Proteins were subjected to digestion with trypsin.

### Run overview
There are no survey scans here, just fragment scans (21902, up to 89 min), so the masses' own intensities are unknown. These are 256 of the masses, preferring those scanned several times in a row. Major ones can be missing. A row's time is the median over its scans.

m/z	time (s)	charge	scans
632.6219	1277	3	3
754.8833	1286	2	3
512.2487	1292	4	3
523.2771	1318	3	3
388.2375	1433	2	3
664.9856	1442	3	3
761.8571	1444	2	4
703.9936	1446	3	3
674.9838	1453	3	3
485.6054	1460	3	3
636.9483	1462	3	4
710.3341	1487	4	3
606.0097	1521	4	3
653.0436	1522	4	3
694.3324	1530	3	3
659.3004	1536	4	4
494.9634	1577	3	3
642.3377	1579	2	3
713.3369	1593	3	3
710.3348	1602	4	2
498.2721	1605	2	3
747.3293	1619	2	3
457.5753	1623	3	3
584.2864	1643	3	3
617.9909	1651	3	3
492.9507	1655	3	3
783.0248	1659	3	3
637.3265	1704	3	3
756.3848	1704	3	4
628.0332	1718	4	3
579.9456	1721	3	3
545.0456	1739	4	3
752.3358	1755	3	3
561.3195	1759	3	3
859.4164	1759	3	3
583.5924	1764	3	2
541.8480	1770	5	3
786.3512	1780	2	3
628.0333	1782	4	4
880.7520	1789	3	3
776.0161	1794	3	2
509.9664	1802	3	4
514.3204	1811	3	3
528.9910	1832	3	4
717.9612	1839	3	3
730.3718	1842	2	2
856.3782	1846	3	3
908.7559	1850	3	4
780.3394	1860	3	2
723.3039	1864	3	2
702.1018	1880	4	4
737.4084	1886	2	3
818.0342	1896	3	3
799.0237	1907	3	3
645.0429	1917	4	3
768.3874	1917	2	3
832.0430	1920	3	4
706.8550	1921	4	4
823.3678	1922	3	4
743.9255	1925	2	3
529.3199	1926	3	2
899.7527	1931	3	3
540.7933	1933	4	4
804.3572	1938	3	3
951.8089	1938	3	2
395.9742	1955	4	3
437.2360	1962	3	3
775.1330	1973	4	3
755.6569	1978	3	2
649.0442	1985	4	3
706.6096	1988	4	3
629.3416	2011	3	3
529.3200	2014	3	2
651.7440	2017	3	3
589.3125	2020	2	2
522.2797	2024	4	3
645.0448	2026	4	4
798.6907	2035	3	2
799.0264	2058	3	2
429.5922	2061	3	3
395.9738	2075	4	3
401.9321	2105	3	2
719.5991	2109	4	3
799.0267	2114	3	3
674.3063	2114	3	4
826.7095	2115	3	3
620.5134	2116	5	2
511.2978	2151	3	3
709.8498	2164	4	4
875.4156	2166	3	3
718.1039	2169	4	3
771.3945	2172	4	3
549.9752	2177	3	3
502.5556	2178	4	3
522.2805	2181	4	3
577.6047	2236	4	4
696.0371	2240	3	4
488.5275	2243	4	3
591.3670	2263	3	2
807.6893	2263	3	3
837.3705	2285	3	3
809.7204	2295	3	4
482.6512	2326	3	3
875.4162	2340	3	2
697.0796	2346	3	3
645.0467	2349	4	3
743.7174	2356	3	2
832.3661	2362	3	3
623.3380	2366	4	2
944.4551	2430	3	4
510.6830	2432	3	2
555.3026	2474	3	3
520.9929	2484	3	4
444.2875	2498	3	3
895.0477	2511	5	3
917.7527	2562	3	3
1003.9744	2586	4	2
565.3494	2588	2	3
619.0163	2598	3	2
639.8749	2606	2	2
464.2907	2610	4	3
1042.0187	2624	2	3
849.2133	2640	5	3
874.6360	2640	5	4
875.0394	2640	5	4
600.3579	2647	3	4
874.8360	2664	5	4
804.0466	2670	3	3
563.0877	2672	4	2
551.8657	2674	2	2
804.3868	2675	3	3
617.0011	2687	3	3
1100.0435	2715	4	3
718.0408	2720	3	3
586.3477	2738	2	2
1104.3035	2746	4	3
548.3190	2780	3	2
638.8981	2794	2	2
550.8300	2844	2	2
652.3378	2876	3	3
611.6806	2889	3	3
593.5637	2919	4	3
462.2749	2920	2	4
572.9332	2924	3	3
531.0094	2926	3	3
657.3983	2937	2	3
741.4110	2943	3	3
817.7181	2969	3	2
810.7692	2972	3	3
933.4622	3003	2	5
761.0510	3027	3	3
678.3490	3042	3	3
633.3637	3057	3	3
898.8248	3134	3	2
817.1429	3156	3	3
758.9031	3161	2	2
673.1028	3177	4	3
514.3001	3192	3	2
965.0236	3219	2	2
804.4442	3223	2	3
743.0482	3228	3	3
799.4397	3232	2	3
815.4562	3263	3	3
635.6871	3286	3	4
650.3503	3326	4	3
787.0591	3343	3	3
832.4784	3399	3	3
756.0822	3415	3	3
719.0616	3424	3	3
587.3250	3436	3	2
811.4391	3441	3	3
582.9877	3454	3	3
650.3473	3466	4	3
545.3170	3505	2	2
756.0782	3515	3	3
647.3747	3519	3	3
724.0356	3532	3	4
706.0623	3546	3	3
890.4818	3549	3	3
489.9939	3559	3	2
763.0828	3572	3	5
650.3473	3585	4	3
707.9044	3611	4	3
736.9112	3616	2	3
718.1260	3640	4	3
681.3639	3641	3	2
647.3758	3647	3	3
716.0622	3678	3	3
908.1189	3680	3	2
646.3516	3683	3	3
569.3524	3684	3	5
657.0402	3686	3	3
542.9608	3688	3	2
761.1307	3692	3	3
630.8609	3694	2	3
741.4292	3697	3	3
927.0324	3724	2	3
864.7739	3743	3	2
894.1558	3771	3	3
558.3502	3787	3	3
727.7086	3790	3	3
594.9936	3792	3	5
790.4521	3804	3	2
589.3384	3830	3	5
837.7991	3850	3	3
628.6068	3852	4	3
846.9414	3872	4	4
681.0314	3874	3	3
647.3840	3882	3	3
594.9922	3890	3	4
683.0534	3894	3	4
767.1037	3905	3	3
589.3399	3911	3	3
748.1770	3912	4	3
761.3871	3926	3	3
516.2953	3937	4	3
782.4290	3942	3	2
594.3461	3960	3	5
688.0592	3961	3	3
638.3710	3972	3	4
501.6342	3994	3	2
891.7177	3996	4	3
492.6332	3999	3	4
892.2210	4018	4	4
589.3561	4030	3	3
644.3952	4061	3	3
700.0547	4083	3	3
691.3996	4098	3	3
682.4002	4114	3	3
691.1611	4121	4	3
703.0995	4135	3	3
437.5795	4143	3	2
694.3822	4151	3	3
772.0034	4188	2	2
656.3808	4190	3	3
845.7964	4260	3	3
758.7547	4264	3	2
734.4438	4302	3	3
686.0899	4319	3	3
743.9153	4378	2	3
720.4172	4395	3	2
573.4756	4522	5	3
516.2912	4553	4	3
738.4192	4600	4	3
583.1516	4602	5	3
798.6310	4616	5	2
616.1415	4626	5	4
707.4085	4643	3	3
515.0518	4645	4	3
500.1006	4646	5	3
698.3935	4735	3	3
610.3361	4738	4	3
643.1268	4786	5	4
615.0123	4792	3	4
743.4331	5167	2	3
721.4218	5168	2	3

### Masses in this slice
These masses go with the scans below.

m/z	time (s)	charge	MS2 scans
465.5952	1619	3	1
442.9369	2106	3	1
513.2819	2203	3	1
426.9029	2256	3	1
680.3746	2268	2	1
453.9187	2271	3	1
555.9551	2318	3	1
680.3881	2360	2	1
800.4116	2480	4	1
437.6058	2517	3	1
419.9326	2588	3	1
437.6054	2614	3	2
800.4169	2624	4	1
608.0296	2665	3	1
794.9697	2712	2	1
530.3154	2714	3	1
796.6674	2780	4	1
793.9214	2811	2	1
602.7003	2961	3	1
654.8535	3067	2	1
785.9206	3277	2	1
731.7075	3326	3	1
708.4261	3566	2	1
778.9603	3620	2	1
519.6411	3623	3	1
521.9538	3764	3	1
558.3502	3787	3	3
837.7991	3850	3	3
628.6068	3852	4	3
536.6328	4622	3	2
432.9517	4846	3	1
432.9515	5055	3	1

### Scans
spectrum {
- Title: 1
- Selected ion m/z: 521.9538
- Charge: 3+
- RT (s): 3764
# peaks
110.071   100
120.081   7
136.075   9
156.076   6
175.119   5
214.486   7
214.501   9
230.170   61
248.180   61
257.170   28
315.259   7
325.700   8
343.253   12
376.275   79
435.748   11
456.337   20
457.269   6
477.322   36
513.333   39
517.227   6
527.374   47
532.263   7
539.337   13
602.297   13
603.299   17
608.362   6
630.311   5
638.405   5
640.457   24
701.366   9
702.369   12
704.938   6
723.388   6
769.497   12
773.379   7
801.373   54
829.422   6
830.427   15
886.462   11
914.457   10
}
Interpretation: not identified

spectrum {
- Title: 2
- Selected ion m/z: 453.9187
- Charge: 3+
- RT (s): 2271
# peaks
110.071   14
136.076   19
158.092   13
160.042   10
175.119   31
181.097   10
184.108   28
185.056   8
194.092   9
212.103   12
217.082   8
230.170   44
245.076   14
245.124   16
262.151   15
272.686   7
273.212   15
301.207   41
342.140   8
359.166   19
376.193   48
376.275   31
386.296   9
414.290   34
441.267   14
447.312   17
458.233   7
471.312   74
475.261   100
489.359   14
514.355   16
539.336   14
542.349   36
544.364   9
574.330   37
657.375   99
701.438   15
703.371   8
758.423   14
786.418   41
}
Interpretation: (tmt)-ALGADEVVNSR 99%
Fragment matches: y_1 175.119; y_2 262.151; y_3 376.193; y_4 475.261; y_5 574.330; y_6 703.371; b_1 301.207; b_2 414.290; b_3 471.312; b_4 542.349; b_5 657.375; b_6 786.418; y_1-NH3 158.092; y_2-NH3 245.124; y_3-NH3 359.166; y_4-NH3 458.233; a_1 273.212; a_2 386.296; a_4 514.355; a_6 758.423; DE-CO internal 217.082; DE internal 245.076; whole tag 230.170

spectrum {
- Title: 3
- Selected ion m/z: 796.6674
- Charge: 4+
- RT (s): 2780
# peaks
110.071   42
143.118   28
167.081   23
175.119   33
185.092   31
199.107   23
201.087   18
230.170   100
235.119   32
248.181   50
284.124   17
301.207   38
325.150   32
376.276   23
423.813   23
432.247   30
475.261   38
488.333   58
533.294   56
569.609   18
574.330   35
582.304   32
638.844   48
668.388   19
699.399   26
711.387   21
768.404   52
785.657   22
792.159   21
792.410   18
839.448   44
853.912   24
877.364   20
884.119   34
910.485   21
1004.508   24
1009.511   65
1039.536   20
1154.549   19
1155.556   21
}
Interpretation: (tmt)-AMTPGC(cam)TVQAC(cam)GLRDNMDELK(tmt)K(tmt) via the M+1 peak 90%
Fragment matches: y_1 376.276; y_3^2+ 423.813; y_4^2+ 488.333; y_7^2+ 668.388; y_19^3+ 884.119; b_1 301.207; b_2 432.247; b_3 533.294; p-NH3^4+ 792.159; whole tag 230.170; p-NH3^4+ 13C 792.410

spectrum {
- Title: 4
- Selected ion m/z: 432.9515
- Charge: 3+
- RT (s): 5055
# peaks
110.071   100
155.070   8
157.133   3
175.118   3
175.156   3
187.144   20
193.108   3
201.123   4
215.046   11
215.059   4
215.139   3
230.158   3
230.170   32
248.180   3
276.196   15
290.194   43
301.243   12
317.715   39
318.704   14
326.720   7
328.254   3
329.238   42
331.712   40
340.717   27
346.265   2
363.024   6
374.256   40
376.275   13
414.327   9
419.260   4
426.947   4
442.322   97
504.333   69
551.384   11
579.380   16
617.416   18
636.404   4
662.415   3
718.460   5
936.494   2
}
Interpretation: (tmt)-VLHTLAGK(tmt) 98%
Fragment matches: y_1 376.275; y_3 504.333; y_4 617.416; y_5 718.460; b_1 329.238; b_2 442.322; b_3 579.380; b_3^2+ 290.194; b_4^2+ 340.717; y_6-H2O^2+ 419.260; b_4-H2O 662.415; b_4-H2O^2+ 331.712; a_1 301.243; a_2 414.327; a_3 551.384; p-H2O^3+ 426.947; TL-CO internal 187.144; TL internal 215.139; imm(H) 110.071; whole tag 230.170

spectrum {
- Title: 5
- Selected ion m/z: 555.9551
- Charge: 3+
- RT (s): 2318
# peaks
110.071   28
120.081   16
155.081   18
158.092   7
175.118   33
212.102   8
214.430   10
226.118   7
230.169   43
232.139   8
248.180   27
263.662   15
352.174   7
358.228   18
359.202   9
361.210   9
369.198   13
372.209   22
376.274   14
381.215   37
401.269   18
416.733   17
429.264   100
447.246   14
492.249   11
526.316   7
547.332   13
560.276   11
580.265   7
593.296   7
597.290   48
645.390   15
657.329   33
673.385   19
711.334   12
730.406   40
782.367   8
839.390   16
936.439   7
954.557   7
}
Interpretation: (tmt)-AGAPFGPGANPMHGR 99%
Fragment matches: y_1 175.118; y_2 232.139; y_3 369.198; y_5 597.290; y_6 711.334; y_7 782.367; y_8 839.390; y_9 936.439; b_2 358.228; b_3 429.264; b_4 526.316; b_5 673.385; b_6 730.406; y_1-NH3 158.092; y_3-NH3 352.174; y_5-NH3 580.265; a_3 401.269; a_5 645.390; GP internal 155.081; NP internal 212.102; GAP internal 226.118; imm(H) 110.071; imm(F) 120.081; whole tag 230.169

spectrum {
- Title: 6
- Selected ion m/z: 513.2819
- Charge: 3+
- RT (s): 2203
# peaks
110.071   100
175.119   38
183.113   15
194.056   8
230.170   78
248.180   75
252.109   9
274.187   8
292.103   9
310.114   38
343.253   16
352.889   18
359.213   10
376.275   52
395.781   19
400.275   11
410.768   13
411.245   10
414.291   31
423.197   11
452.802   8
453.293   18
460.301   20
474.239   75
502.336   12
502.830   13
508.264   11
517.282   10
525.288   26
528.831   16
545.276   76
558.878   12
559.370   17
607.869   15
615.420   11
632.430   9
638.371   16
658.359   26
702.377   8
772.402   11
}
Interpretation: (tmt)-EDAINQINHVR 99%
Fragment matches: y_1 175.119; y_2 274.187; y_3 411.245; y_4 525.288; y_5 638.371; b_1 359.213; b_2 474.239; b_3 545.276; b_4 658.359; b_5 772.402; y_4-NH3 508.264; a_3 517.282; NH internal 252.109; imm(H) 110.071; whole tag 230.170

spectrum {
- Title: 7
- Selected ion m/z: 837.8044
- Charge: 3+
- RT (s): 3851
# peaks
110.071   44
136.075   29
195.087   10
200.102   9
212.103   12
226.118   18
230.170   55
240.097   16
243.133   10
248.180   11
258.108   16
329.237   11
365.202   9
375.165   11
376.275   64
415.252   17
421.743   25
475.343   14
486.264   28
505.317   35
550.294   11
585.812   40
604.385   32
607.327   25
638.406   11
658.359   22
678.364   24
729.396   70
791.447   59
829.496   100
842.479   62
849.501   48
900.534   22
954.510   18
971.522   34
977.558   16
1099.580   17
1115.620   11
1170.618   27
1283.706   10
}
Interpretation: (tmt)-LEGEALEQAIISQAPQVEK(tmt) 99%
Fragment matches: y_1 376.275; y_2 505.317; y_3 604.385; y_5 829.496; y_5^2+ 415.252; y_6 900.534; y_8 1115.620; b_4 658.359; b_5 729.396; b_6 842.479; b_7 971.522; b_8 1099.580; b_9 1170.618; b_10 1283.706; QA internal 200.102; PQ internal 226.118; EQ-H2O internal 240.097; LE internal 243.133; EQ internal 258.108; whole tag 230.170
Looks chimeric with: (tmt)-VYDALYQTITHGAPNYVK(tmt), charge 3, m/z 837.79; its peaks: y_2 475.343; b_3 607.327; y_3 638.406; b_4 678.364; b_5 791.447; y_5 849.501; b_6 954.510; y_7 977.558

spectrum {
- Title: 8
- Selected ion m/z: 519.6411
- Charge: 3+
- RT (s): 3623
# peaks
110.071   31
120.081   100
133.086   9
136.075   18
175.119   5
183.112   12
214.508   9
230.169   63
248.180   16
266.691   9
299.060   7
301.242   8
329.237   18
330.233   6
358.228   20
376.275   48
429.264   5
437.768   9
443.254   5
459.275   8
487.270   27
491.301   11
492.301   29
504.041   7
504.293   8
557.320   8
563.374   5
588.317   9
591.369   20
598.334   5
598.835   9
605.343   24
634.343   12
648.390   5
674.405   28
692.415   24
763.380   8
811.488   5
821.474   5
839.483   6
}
Interpretation: (tmt)-VYVTFLNDK(tmt) 99%
Fragment matches: y_1 376.275; y_2 491.301; y_3 605.343; b_1 329.237; b_2 492.301; b_3 591.369; b_4 692.415; b_5 839.483; y_3-NH3 588.317; b_4-H2O 674.405; b_5-H2O 821.474; a_1 301.242; a_3 563.374; a_5 811.488; imm(F) 120.081; imm(Y) 136.075; whole tag 230.169

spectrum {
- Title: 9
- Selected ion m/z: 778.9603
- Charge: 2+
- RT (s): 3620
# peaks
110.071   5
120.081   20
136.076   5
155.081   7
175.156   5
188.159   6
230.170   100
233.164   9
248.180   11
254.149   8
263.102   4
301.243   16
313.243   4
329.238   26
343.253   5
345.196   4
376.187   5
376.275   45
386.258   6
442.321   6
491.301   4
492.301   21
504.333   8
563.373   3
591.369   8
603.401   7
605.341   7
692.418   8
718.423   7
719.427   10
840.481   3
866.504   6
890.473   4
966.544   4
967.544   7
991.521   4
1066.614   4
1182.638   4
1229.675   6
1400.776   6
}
The same neutral mass as scan 8, at another charge and at about the same time. Recurring here: scan 8's b_1, b_2, b_3, b_4, y_1, y_2 and y_3.
Interpretation: (tmt)-VYVTFLNDK(tmt) 99%
Fragment matches: y_1 376.275; y_2 491.301; y_3 605.341; y_4 718.423; y_6 966.544; b_1 329.238; b_2 492.301; b_3 591.369; b_4 692.418; b_7 1066.614; a_1 301.243; a_3 563.373; imm(F) 120.081; imm(Y) 136.076; whole tag 230.170

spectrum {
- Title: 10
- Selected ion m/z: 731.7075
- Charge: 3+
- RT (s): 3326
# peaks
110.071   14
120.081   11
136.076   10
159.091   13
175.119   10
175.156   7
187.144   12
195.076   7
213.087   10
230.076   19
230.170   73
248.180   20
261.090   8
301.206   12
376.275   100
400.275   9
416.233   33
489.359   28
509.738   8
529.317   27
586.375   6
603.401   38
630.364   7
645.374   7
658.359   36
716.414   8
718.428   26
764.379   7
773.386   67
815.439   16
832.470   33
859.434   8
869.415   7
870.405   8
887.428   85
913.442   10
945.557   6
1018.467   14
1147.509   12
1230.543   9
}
Interpretation: (tmt)-ADLEDNMETLNDNLK(tmt) 99%
Fragment matches: y_1 376.275; y_2 489.359; y_3 603.401; y_4 718.428; y_5 832.470; y_6 945.557; b_1 301.206; b_2 416.233; b_3 529.317; b_4 658.359; b_5 773.386; b_6 887.428; b_7 1018.467; b_8 1147.509; y_3-NH3 586.375; y_5-NH3 815.439; b_6-H2O 869.415; b_6-NH3 870.405; b_9-H2O 1230.543; a_4 630.364; a_6 859.434; DN internal 230.076; ME internal 261.090; whole tag 230.170

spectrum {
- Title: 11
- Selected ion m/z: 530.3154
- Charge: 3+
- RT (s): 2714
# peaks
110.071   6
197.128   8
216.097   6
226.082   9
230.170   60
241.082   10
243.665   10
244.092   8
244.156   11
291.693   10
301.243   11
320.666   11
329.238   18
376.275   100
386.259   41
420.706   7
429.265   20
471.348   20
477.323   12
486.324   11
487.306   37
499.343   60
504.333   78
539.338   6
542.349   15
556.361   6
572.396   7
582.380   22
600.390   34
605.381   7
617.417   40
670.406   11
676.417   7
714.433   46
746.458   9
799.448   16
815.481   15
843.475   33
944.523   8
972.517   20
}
Interpretation: (tmt)-VGLTNEELQK(tmt) 99%
Fragment matches: y_1 376.275; y_2 504.333; y_3 617.417; y_4 746.458; b_1 329.238; b_2 386.259; b_3 499.343; b_4 600.390; b_5 714.433; b_6 843.475; b_7 972.517; y_2-H2O 486.324; y_2-NH3 487.306; y_2-NH3^2+ 244.156; b_4-H2O 582.380; a_1 301.243; a_3 471.348; a_4 572.396; a_6 815.481; a_7 944.523; TN internal 216.097; NE-H2O internal 226.082; NE internal 244.092; whole tag 230.170

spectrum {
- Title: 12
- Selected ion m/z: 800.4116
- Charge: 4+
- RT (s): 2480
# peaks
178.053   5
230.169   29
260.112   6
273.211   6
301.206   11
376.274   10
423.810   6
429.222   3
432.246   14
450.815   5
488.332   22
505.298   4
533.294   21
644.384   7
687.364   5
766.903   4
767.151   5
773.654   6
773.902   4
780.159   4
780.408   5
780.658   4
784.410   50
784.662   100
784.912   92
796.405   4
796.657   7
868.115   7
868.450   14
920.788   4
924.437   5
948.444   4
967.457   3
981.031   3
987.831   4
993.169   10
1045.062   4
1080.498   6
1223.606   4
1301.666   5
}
Interpretation: (tmt)-AMTPGC(cam)TVQAC(cam)GLRDNM(ox)DELK(tmt)K(tmt) 90%
Fragment matches: y_1 376.274; y_3^2+ 423.810; y_4^2+ 488.332; b_1 301.206; b_2 432.246; b_3 533.294; b_5 687.364; b_7 948.444; b_15^2+ 924.437; a_1 273.211; a_3 505.298; p-CH4SO^4+ 784.410; whole tag 230.169; p-CH4SO^4+ 13C 784.662; p-CH4SO^4+ 13C2 784.912

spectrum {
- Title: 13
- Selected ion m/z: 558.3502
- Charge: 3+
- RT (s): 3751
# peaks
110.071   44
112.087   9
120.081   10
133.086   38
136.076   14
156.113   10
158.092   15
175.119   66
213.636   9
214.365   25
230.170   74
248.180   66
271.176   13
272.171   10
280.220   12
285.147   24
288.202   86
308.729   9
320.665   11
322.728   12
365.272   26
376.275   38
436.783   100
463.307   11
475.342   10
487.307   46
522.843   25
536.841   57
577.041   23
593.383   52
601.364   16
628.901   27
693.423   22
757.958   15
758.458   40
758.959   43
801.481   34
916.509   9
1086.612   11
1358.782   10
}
Interpretation: (tmt)-K(tmt)GIDTVLAELR 99%
Fragment matches: y_1 175.119; y_2 288.202; y_5 601.364; y_7 801.481; y_8 916.509; y_10 1086.612; b_2^2+ 322.728; b_4^2+ 436.783; b_5^2+ 487.307; b_6^2+ 536.841; b_7^2+ 593.383; b_8^2+ 628.901; b_9^2+ 693.423; y_1-NH3 158.092; y_2-NH3 271.176; imm(R-NH3) 112.087; whole tag 230.170

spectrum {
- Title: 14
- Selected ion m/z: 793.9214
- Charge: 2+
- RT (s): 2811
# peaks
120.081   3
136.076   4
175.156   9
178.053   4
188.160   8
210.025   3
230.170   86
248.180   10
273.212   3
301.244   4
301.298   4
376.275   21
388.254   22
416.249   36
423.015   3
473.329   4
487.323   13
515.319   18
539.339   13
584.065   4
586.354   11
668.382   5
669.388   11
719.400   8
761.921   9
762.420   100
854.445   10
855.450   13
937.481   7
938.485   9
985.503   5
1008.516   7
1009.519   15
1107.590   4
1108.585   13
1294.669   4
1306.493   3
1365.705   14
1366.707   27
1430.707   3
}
Interpretation: (tmt)-WVAM(ox)GEEYK(tmt) 99%
Fragment matches: y_1 376.275; y_2 539.339; y_3 668.382; y_5 854.445; b_1 416.249; b_2 515.319; b_3 586.354; y_6-CH4SO 937.481; y_7-CH4SO 1008.516; y_8-CH4SO 1107.590; b_4-CH4SO 669.388; b_6-CH4SO 855.450; a_1 388.254; a_2 487.323; p-CH4SO^2+ 761.921; imm(Y) 136.076; whole tag 230.170

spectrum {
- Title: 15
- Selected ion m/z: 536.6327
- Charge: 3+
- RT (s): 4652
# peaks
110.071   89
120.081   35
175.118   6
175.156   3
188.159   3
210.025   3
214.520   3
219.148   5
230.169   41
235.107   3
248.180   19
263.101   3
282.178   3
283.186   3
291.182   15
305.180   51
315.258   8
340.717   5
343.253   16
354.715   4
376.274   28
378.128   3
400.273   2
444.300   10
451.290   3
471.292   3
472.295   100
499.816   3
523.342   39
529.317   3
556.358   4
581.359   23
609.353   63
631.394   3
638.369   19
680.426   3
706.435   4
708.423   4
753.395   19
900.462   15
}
Interpretation: (tmt)-IEHVFDDFK(tmt) 99%
Fragment matches: y_1 376.274; y_2 523.342; y_3 638.369; y_4 753.395; y_5 900.462; b_1 343.253; b_2 472.295; b_3 609.353; b_3^2+ 305.180; b_4 708.423; b_4^2+ 354.715; a_1 315.258; a_2 444.300; a_3 581.359; a_4 680.426; FD-CO internal 235.107; FD internal 263.101; FDD internal 378.128; imm(H) 110.071; imm(F) 120.081; whole tag 230.169

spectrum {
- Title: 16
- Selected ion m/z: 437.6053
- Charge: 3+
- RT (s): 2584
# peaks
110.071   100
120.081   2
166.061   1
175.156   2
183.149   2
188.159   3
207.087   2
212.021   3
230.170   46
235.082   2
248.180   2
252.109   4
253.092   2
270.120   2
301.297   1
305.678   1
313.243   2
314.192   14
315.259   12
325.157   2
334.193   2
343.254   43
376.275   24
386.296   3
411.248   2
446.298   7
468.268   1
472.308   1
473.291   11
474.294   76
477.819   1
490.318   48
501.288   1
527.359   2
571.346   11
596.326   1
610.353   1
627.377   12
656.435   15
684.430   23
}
Interpretation: (tmt)-LMPLHNK(tmt) 99%
Fragment matches: y_1 376.275; y_2 490.318; y_3 627.377; y_3^2+ 314.192; b_1 343.254; b_2 474.294; b_3 571.346; b_4 684.430; b_5^2+ 411.248; b_6^2+ 468.268; y_2-H2O 472.308; y_2-NH3 473.291; y_3-NH3 610.353; y_3-NH3^2+ 305.678; a_1 315.259; a_2 446.298; a_4 656.435; HN internal 252.109; imm(H) 110.071; whole tag 230.170

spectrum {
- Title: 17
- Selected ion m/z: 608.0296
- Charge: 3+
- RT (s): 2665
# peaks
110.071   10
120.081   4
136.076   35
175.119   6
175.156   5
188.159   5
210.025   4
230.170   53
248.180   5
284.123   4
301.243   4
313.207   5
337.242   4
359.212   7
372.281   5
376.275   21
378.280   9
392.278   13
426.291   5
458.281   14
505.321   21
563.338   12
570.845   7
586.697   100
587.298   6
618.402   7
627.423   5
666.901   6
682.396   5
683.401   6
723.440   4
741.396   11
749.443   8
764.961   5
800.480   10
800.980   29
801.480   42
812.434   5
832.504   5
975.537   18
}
Interpretation: (tmt)-M(ox)LK(tmt)PEMIEK(tmt) 99%
Fragment matches: y_1 376.275; y_2 505.321; y_3 618.402; y_4 749.443; y_6 975.537; y_7^2+ 666.901; y_8^2+ 723.440; b_2-CH4SO 426.291; p-CH4SO^3+ 586.697; whole tag 230.170

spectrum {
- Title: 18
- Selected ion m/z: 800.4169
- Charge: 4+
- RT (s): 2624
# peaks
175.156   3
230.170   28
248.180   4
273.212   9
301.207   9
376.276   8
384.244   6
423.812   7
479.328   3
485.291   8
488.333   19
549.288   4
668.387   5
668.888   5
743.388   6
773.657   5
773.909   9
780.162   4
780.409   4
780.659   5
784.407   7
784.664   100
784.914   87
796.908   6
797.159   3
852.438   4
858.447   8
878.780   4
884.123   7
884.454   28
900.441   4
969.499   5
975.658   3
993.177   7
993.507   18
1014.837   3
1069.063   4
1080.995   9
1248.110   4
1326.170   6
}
Same precursor as scan 12, but 2 min later. A modification may sit on another residue here, which would move the fragments between the two sites. Recurring here: scan 12's b_1, y_1, y_3^2+ and y_4^2+.
Interpretation: (tmt)-AM(ox)TPGC(cam)TVQAC(cam)GLRDNMDELK(tmt)K(tmt) 90%
Fragment matches: y_1 376.276; y_3^2+ 423.812; y_4 975.658; y_4^2+ 488.333; y_7^2+ 668.387; y_19^3+ 884.123; b_1 301.207; b_3 549.288; y_4-H2O^2+ 479.328; b_2-CH4SO 384.244; b_3-CH4SO 485.291; b_7-CH4SO 900.441; a_1 273.212; whole tag 230.170; y_7^2+ 13C 668.888

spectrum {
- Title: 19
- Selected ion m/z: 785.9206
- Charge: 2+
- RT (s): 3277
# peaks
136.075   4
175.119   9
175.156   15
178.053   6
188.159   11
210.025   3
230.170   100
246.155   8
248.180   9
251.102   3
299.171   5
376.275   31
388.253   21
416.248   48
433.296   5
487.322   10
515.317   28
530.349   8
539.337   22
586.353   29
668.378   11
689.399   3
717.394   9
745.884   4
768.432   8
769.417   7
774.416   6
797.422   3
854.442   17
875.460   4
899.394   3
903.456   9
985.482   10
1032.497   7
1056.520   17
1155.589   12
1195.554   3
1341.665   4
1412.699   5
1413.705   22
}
Compared with scan 14, the neutral mass is about 16.00 Da lighter. Shared peaks include scan 14's b_1, b_2, b_3, y_1, y_2, y_3 and y_5.
Interpretation: (tmt)-WVAMGEEYK(tmt) 99%
Fragment matches: y_1 376.275; y_2 539.337; y_3 668.378; y_4 797.422; y_5 854.442; y_6 985.482; y_7 1056.520; y_8 1155.589; b_1 416.248; b_2 515.317; b_3 586.353; b_4 717.394; b_5 774.416; b_6 903.456; b_7 1032.497; b_8 1195.554; a_1 388.253; a_2 487.322; a_4 689.399; a_6 875.460; imm(Y) 136.075; whole tag 230.170

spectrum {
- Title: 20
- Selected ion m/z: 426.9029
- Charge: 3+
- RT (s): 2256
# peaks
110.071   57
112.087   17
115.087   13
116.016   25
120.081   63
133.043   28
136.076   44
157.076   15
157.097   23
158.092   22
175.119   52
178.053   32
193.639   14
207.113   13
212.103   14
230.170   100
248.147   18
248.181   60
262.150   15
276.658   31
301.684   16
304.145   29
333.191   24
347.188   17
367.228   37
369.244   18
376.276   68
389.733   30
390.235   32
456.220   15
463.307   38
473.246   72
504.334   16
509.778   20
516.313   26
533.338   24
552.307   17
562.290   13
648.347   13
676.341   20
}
Interpretation: (tmt)-RFC(cam)LPNSR 99%
Fragment matches: y_1 175.119; y_2 262.150; y_4 473.246; b_1^2+ 193.639; b_2 533.338; b_3^2+ 347.188; y_1-NH3 158.092; y_4-NH3 456.220; b_2-NH3 516.313; b_3-NH3 676.341; imm(R-NH3) 112.087; imm(F) 120.081; imm(C(cam)) 133.043; whole tag 230.170

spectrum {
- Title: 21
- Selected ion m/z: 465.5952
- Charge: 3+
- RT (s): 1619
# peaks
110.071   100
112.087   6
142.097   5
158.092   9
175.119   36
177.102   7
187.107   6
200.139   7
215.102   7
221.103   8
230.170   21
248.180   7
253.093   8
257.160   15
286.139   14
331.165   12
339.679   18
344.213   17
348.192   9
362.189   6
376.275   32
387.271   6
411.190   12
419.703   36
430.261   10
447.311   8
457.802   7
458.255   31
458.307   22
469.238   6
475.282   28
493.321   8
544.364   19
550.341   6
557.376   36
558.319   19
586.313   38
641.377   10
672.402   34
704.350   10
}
Interpretation: (tmt)-NNQHDVAIVR 99%
Fragment matches: y_1 175.119; y_3 387.271; y_4 458.307; y_5 557.376; y_6 672.402; b_1 344.213; b_2 458.255; b_3 586.313; b_4^2+ 362.189; b_5^2+ 419.703; b_6^2+ 469.238; y_1-NH3 158.092; y_2-NH3 257.160; b_5-NH3^2+ 411.190; a_2 430.261; a_3 558.319; DV-CO internal 187.107; DV internal 215.102; HD internal 253.093; DVA internal 286.139; imm(H) 110.071; imm(R-NH3) 112.087; whole tag 230.170

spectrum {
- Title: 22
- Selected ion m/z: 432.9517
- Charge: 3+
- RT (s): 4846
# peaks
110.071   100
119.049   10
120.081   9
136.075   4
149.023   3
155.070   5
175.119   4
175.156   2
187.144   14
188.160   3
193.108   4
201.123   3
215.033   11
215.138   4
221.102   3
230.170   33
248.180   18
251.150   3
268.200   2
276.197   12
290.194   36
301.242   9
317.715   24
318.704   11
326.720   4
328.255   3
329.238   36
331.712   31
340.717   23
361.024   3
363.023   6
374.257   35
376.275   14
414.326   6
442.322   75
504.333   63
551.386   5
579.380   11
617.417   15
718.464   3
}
Same precursor as scan 4, but 3 min earlier. Shared peaks include scan 4's b_2, b_3, b_3^2+, b_4^2+, y_1, y_3, y_4 and y_5.
Interpretation: (tmt)-VLHTLAGK(tmt) 98%
Fragment matches: y_1 376.275; y_3 504.333; y_4 617.417; y_5 718.464; b_1 329.238; b_2 442.322; b_3 579.380; b_3^2+ 290.194; b_4^2+ 340.717; b_4-H2O^2+ 331.712; a_1 301.242; a_2 414.326; a_3 551.386; TL-CO internal 187.144; TL internal 215.138; LH internal 251.150; imm(H) 110.071; whole tag 230.170

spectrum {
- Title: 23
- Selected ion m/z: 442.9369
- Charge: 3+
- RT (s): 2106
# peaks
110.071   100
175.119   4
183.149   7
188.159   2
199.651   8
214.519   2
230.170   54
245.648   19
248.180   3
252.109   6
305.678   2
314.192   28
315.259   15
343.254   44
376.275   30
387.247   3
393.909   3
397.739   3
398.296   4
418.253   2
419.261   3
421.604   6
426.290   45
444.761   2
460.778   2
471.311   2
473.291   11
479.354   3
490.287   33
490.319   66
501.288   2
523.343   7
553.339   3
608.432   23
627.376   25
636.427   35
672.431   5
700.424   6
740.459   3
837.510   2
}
Compared with scan 16, the neutral mass is about 15.99 Da heavier. Recurring here: scan 16's b_1, y_1, y_2, y_3 and y_3^2+. Shifted by that mass: that scan's b_2 to 490.287, b_4 to 700.424.
Interpretation: (tmt)-LM(ox)PLHNK(tmt) 99%
Fragment matches: y_1 376.275; y_2 490.319; y_3 627.376; y_3^2+ 314.192; y_4 740.459; y_5 837.510; y_5^2+ 419.261; b_1 343.254; b_2 490.287; b_4 700.424; y_2-NH3 473.291; y_3-NH3^2+ 305.678; b_2-CH4SO 426.290; b_3-CH4SO 523.343; b_4-CH4SO 636.427; a_1 315.259; a_4 672.431; p-CH4SO^3+ 421.604; HN internal 252.109; imm(H) 110.071; whole tag 230.170

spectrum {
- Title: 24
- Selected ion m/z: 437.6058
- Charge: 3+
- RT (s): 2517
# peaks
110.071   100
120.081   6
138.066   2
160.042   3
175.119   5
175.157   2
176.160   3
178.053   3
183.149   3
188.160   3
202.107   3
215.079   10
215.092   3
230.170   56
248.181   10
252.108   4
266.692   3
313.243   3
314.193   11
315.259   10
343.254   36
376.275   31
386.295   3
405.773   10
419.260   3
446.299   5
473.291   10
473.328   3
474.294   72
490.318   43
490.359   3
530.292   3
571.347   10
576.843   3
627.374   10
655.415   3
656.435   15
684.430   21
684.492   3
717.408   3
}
Same precursor as scan 16. Recurring here: scan 16's b_1, b_2, b_3, b_4, y_1, y_2, y_3 and y_3^2+.
Interpretation: (tmt)-LMPLHNK(tmt) 99%
Fragment matches: y_1 376.275; y_2 490.318; y_3 627.374; y_3^2+ 314.193; y_5^2+ 419.260; b_1 343.254; b_2 474.294; b_3 571.347; b_4 684.430; y_2-NH3 473.291; a_1 315.259; a_2 446.299; a_4 656.435; HN internal 252.108; imm(H) 110.071; whole tag 230.170

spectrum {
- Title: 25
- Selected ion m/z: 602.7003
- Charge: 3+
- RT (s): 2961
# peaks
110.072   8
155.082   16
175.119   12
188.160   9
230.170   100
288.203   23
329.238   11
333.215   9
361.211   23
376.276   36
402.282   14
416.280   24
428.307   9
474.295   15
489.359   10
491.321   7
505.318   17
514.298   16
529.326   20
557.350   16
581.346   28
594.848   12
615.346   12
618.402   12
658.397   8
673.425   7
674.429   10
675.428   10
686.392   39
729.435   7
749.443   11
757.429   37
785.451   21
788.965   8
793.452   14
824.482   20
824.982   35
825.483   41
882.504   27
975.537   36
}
Compared with scan 17, the neutral mass is about 15.99 Da lighter. The peaks in common include that scan's y_1, y_2, y_3, y_4 and y_6.
Interpretation: (tmt)-MLK(tmt)PEMIEK(tmt) 99%
Fragment matches: y_1 376.276; y_2 505.318; y_3 618.402; y_4 749.443; y_6 975.537; b_1 361.211; b_2 474.295; b_3^2+ 416.280; b_5^2+ 529.326; b_6^2+ 594.848; a_1 333.215; whole tag 230.170

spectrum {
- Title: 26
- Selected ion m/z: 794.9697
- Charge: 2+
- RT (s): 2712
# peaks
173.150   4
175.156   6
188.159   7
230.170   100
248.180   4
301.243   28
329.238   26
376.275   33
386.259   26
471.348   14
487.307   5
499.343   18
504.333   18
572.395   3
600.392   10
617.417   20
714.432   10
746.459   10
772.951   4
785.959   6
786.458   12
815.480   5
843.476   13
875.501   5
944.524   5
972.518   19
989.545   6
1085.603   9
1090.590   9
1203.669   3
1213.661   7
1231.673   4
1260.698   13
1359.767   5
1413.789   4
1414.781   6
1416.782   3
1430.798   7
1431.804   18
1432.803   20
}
The same neutral mass as scan 11, in a different charge state and at about the same time. Shared peaks include scan 11's b_4, b_5, b_6, b_7, y_1, y_2, y_3 and y_4.
Interpretation: (tmt)-VGLTNEELQK(tmt) 99%
Fragment matches: y_1 376.275; y_2 504.333; y_3 617.417; y_4 746.459; y_5 875.501; y_6 989.545; y_7 1090.590; y_8 1203.669; y_9 1260.698; b_1 329.238; b_2 386.259; b_3 499.343; b_4 600.392; b_5 714.432; b_6 843.476; b_7 972.518; b_8 1085.603; b_9 1213.661; y_2-NH3 487.307; a_1 301.243; a_3 471.348; a_4 572.395; a_6 815.480; a_7 944.524; p-H2O^2+ 785.959; p-NH3^2+ 786.458; whole tag 230.170

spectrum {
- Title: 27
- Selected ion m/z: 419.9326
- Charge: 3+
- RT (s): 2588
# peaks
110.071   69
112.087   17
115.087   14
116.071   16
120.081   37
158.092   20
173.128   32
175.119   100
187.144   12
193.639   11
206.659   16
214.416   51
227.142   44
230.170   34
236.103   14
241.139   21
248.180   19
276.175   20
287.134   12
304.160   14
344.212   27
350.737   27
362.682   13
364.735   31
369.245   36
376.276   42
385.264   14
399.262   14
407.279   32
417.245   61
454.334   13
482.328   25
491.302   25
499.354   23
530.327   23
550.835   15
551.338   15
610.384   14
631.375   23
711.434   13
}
Interpretation: (tmt)-RLQTIIER 99%
Fragment matches: y_1 175.119; y_2 304.160; y_3 417.245; y_4 530.327; y_5 631.375; b_1^2+ 193.639; b_2 499.354; b_4^2+ 364.735; y_1-NH3 158.092; y_2-NH3 287.134; b_2-NH3 482.328; b_3-NH3 610.384; b_4-NH3 711.434; imm(R-NH3) 112.087; whole tag 230.170

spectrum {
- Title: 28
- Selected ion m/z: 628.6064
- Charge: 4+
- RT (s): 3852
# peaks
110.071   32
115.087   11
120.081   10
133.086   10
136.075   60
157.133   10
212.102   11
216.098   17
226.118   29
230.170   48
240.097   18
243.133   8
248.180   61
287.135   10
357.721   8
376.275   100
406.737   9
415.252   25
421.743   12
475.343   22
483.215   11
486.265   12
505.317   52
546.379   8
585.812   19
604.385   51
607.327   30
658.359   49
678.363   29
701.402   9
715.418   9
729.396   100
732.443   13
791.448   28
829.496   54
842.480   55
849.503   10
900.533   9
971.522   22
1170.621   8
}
Same neutral mass as scan 7, at another charge and at about the same time. Shared peaks include that scan's b_7, b_9, y_1, y_2, y_3, y_5, y_5^2+ and y_6.
Interpretation: (tmt)-LEGEALEQAIISQAPQVEK(tmt) 99%
Fragment matches: y_1 376.275; y_2 505.317; y_3 604.385; y_4 732.443; y_5 829.496; y_5^2+ 415.252; y_6 900.533; b_4 658.359; b_5 729.396; b_6 842.480; b_7 971.522; b_9 1170.621; y_4-NH3 715.418; y_4-H2O^2+ 357.721; y_5-NH3^2+ 406.737; a_5 701.402; SQ internal 216.098; PQ internal 226.118; LE internal 243.133; SQA internal 287.135; whole tag 230.170
Looks chimeric with: (tmt)-VYDALYQTITHGAPNYVK(tmt), charge 4, m/z 628.60; its peaks: y_2 475.343; b_3 607.327; b_4 678.363; b_5 791.448; y_5 849.503

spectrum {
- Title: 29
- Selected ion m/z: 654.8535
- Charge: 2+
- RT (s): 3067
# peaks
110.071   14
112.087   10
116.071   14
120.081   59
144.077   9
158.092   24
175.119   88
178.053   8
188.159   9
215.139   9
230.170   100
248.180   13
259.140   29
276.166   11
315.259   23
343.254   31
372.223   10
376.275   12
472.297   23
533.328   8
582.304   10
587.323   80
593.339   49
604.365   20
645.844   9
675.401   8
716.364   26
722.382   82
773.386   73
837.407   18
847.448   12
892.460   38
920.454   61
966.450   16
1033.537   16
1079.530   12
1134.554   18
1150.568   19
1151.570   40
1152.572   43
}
Interpretation: (tmt)-LEDEGFLTR 99%
Fragment matches: y_1 175.119; y_2 276.166; y_5 593.339; y_6 722.382; y_7 837.407; y_8 966.450; b_1 343.254; b_2 472.297; b_3 587.323; b_4 716.364; b_5 773.386; b_6 920.454; b_7 1033.537; y_1-NH3 158.092; y_2-NH3 259.140; y_3-NH3 372.223; a_1 315.259; a_6 892.460; p-H2O^2+ 645.844; LT internal 215.139; imm(R-NH3) 112.087; imm(F) 120.081; whole tag 230.170

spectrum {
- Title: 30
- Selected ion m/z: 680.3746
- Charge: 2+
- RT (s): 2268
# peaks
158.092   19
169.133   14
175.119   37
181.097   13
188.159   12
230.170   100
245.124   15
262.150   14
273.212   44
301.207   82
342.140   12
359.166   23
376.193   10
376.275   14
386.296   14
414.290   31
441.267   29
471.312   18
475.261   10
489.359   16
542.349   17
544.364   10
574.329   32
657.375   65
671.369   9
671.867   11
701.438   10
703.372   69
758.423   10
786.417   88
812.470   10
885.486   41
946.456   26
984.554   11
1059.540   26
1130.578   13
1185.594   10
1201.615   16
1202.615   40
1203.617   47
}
The same neutral mass as scan 2, in a different charge state and at about the same time. Recurring here: that scan's b_5, b_6, y_1, y_2, y_3, y_4, y_5 and y_6.
Interpretation: (tmt)-ALGADEVVNSR 99%
Fragment matches: y_1 175.119; y_2 262.150; y_3 376.193; y_4 475.261; y_5 574.329; y_6 703.372; y_9 946.456; y_10 1059.540; b_1 301.207; b_2 414.290; b_3 471.312; b_4 542.349; b_5 657.375; b_6 786.417; b_7 885.486; b_8 984.554; y_1-NH3 158.092; y_2-NH3 245.124; y_3-NH3 359.166; a_1 273.212; a_2 386.296; a_6 758.423; p-H2O^2+ 671.369; p-NH3^2+ 671.867; whole tag 230.170

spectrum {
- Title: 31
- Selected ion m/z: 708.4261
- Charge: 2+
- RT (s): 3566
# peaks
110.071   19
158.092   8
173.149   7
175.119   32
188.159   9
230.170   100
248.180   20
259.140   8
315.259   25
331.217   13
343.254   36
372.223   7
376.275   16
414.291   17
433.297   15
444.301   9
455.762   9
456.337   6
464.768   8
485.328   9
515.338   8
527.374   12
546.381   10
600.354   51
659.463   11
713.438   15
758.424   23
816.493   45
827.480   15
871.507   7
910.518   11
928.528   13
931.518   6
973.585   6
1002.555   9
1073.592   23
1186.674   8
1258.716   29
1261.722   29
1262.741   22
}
Interpretation: (tmt)-LAADLNTVLTR 99%
Fragment matches: y_1 175.119; y_7 816.493; y_8 931.518; y_9 1002.555; y_10 1073.592; b_1 343.254; b_2 414.291; b_3 485.328; b_4 600.354; b_5 713.438; b_6 827.480; b_7 928.528; y_1-NH3 158.092; y_2-NH3 259.140; y_3-NH3 372.223; b_7-H2O 910.518; a_1 315.259; whole tag 230.170
Looks chimeric with: (tmt)-TLAQDILGK(tmt), charge 2, m/z 708.95; its peaks: y_1 376.275; y_2 433.297; b_2 444.301; b_3 515.338; y_3 546.381; y_4 659.463; b_5 758.424; b_6 871.507; y_7 973.585

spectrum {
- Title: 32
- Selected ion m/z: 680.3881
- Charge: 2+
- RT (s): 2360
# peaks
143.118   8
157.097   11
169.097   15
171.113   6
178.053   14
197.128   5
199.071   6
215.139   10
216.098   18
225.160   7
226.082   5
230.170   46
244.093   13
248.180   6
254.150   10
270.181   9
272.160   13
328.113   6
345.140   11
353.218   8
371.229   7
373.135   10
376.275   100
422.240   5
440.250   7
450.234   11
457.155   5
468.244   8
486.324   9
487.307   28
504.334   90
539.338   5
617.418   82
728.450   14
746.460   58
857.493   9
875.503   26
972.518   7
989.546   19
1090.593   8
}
Relative to scan 11, this peptide measures about 229.16 Da lighter. Shared peaks include that scan's y_1, y_2, y_3 and y_4. Shifted by that mass: scan 11's b_2 to 157.097, b_3 to 270.181, b_4 to 371.229.
Interpretation: VGLTNEELQK(tmt) 99%
Fragment matches: y_1 376.275; y_2 504.334; y_3 617.418; y_4 746.460; y_5 875.503; y_6 989.546; y_7 1090.593; b_2 157.097; b_3 270.181; b_4 371.229; y_2-H2O 486.324; y_2-NH3 487.307; y_4-H2O 728.450; y_5-H2O 857.493; y_6-NH3 972.518; b_4-H2O 353.218; b_5-NH3 468.244; GL-CO internal 143.118; GL internal 171.113; LT-H2O internal 197.128; LT internal 215.139; TN internal 216.098; NE-H2O internal 226.082; NE internal 244.093; GLT-H2O internal 254.150; GLT internal 272.160; TNE internal 345.140; NEE internal 373.135; whole tag 230.170

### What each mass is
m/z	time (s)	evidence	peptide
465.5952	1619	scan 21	(tmt)-NNQHDVAIVR
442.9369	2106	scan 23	(tmt)-LM(ox)PLHNK(tmt)
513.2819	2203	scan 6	(tmt)-EDAINQINHVR
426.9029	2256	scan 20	(tmt)-RFC(cam)LPNSR
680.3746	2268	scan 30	(tmt)-ALGADEVVNSR
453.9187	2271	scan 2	(tmt)-ALGADEVVNSR
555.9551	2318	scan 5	(tmt)-AGAPFGPGANPMHGR
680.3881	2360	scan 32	VGLTNEELQK(tmt)
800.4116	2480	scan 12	(tmt)-AMTPGC(cam)TVQAC(cam)GLRDNM(ox)DELK(tmt)K(tmt)
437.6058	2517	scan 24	(tmt)-LMPLHNK(tmt)
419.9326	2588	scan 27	(tmt)-RLQTIIER
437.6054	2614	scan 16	(tmt)-LMPLHNK(tmt)
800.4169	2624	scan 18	(tmt)-AM(ox)TPGC(cam)TVQAC(cam)GLRDNMDELK(tmt)K(tmt)
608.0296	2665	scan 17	(tmt)-M(ox)LK(tmt)PEMIEK(tmt)
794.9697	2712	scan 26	(tmt)-VGLTNEELQK(tmt)
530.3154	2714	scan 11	(tmt)-VGLTNEELQK(tmt)
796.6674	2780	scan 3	(tmt)-AMTPGC(cam)TVQAC(cam)GLRDNMDELK(tmt)K(tmt) via the M+1 peak
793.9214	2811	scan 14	(tmt)-WVAM(ox)GEEYK(tmt)
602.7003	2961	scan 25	(tmt)-MLK(tmt)PEMIEK(tmt)
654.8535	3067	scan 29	(tmt)-LEDEGFLTR
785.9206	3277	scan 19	(tmt)-WVAMGEEYK(tmt)
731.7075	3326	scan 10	(tmt)-ADLEDNMETLNDNLK(tmt)
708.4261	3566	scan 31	(tmt)-LAADLNTVLTR
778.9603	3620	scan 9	(tmt)-VYVTFLNDK(tmt)
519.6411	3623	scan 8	(tmt)-VYVTFLNDK(tmt)
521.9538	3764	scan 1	unassigned
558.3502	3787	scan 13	(tmt)-K(tmt)GIDTVLAELR
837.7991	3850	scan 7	(tmt)-LEGEALEQAIISQAPQVEK(tmt)
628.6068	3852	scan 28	(tmt)-LEGEALEQAIISQAPQVEK(tmt)
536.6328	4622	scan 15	(tmt)-IEHVFDDFK(tmt)
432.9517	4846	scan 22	(tmt)-VLHTLAGK(tmt)
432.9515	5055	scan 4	(tmt)-VLHTLAGK(tmt)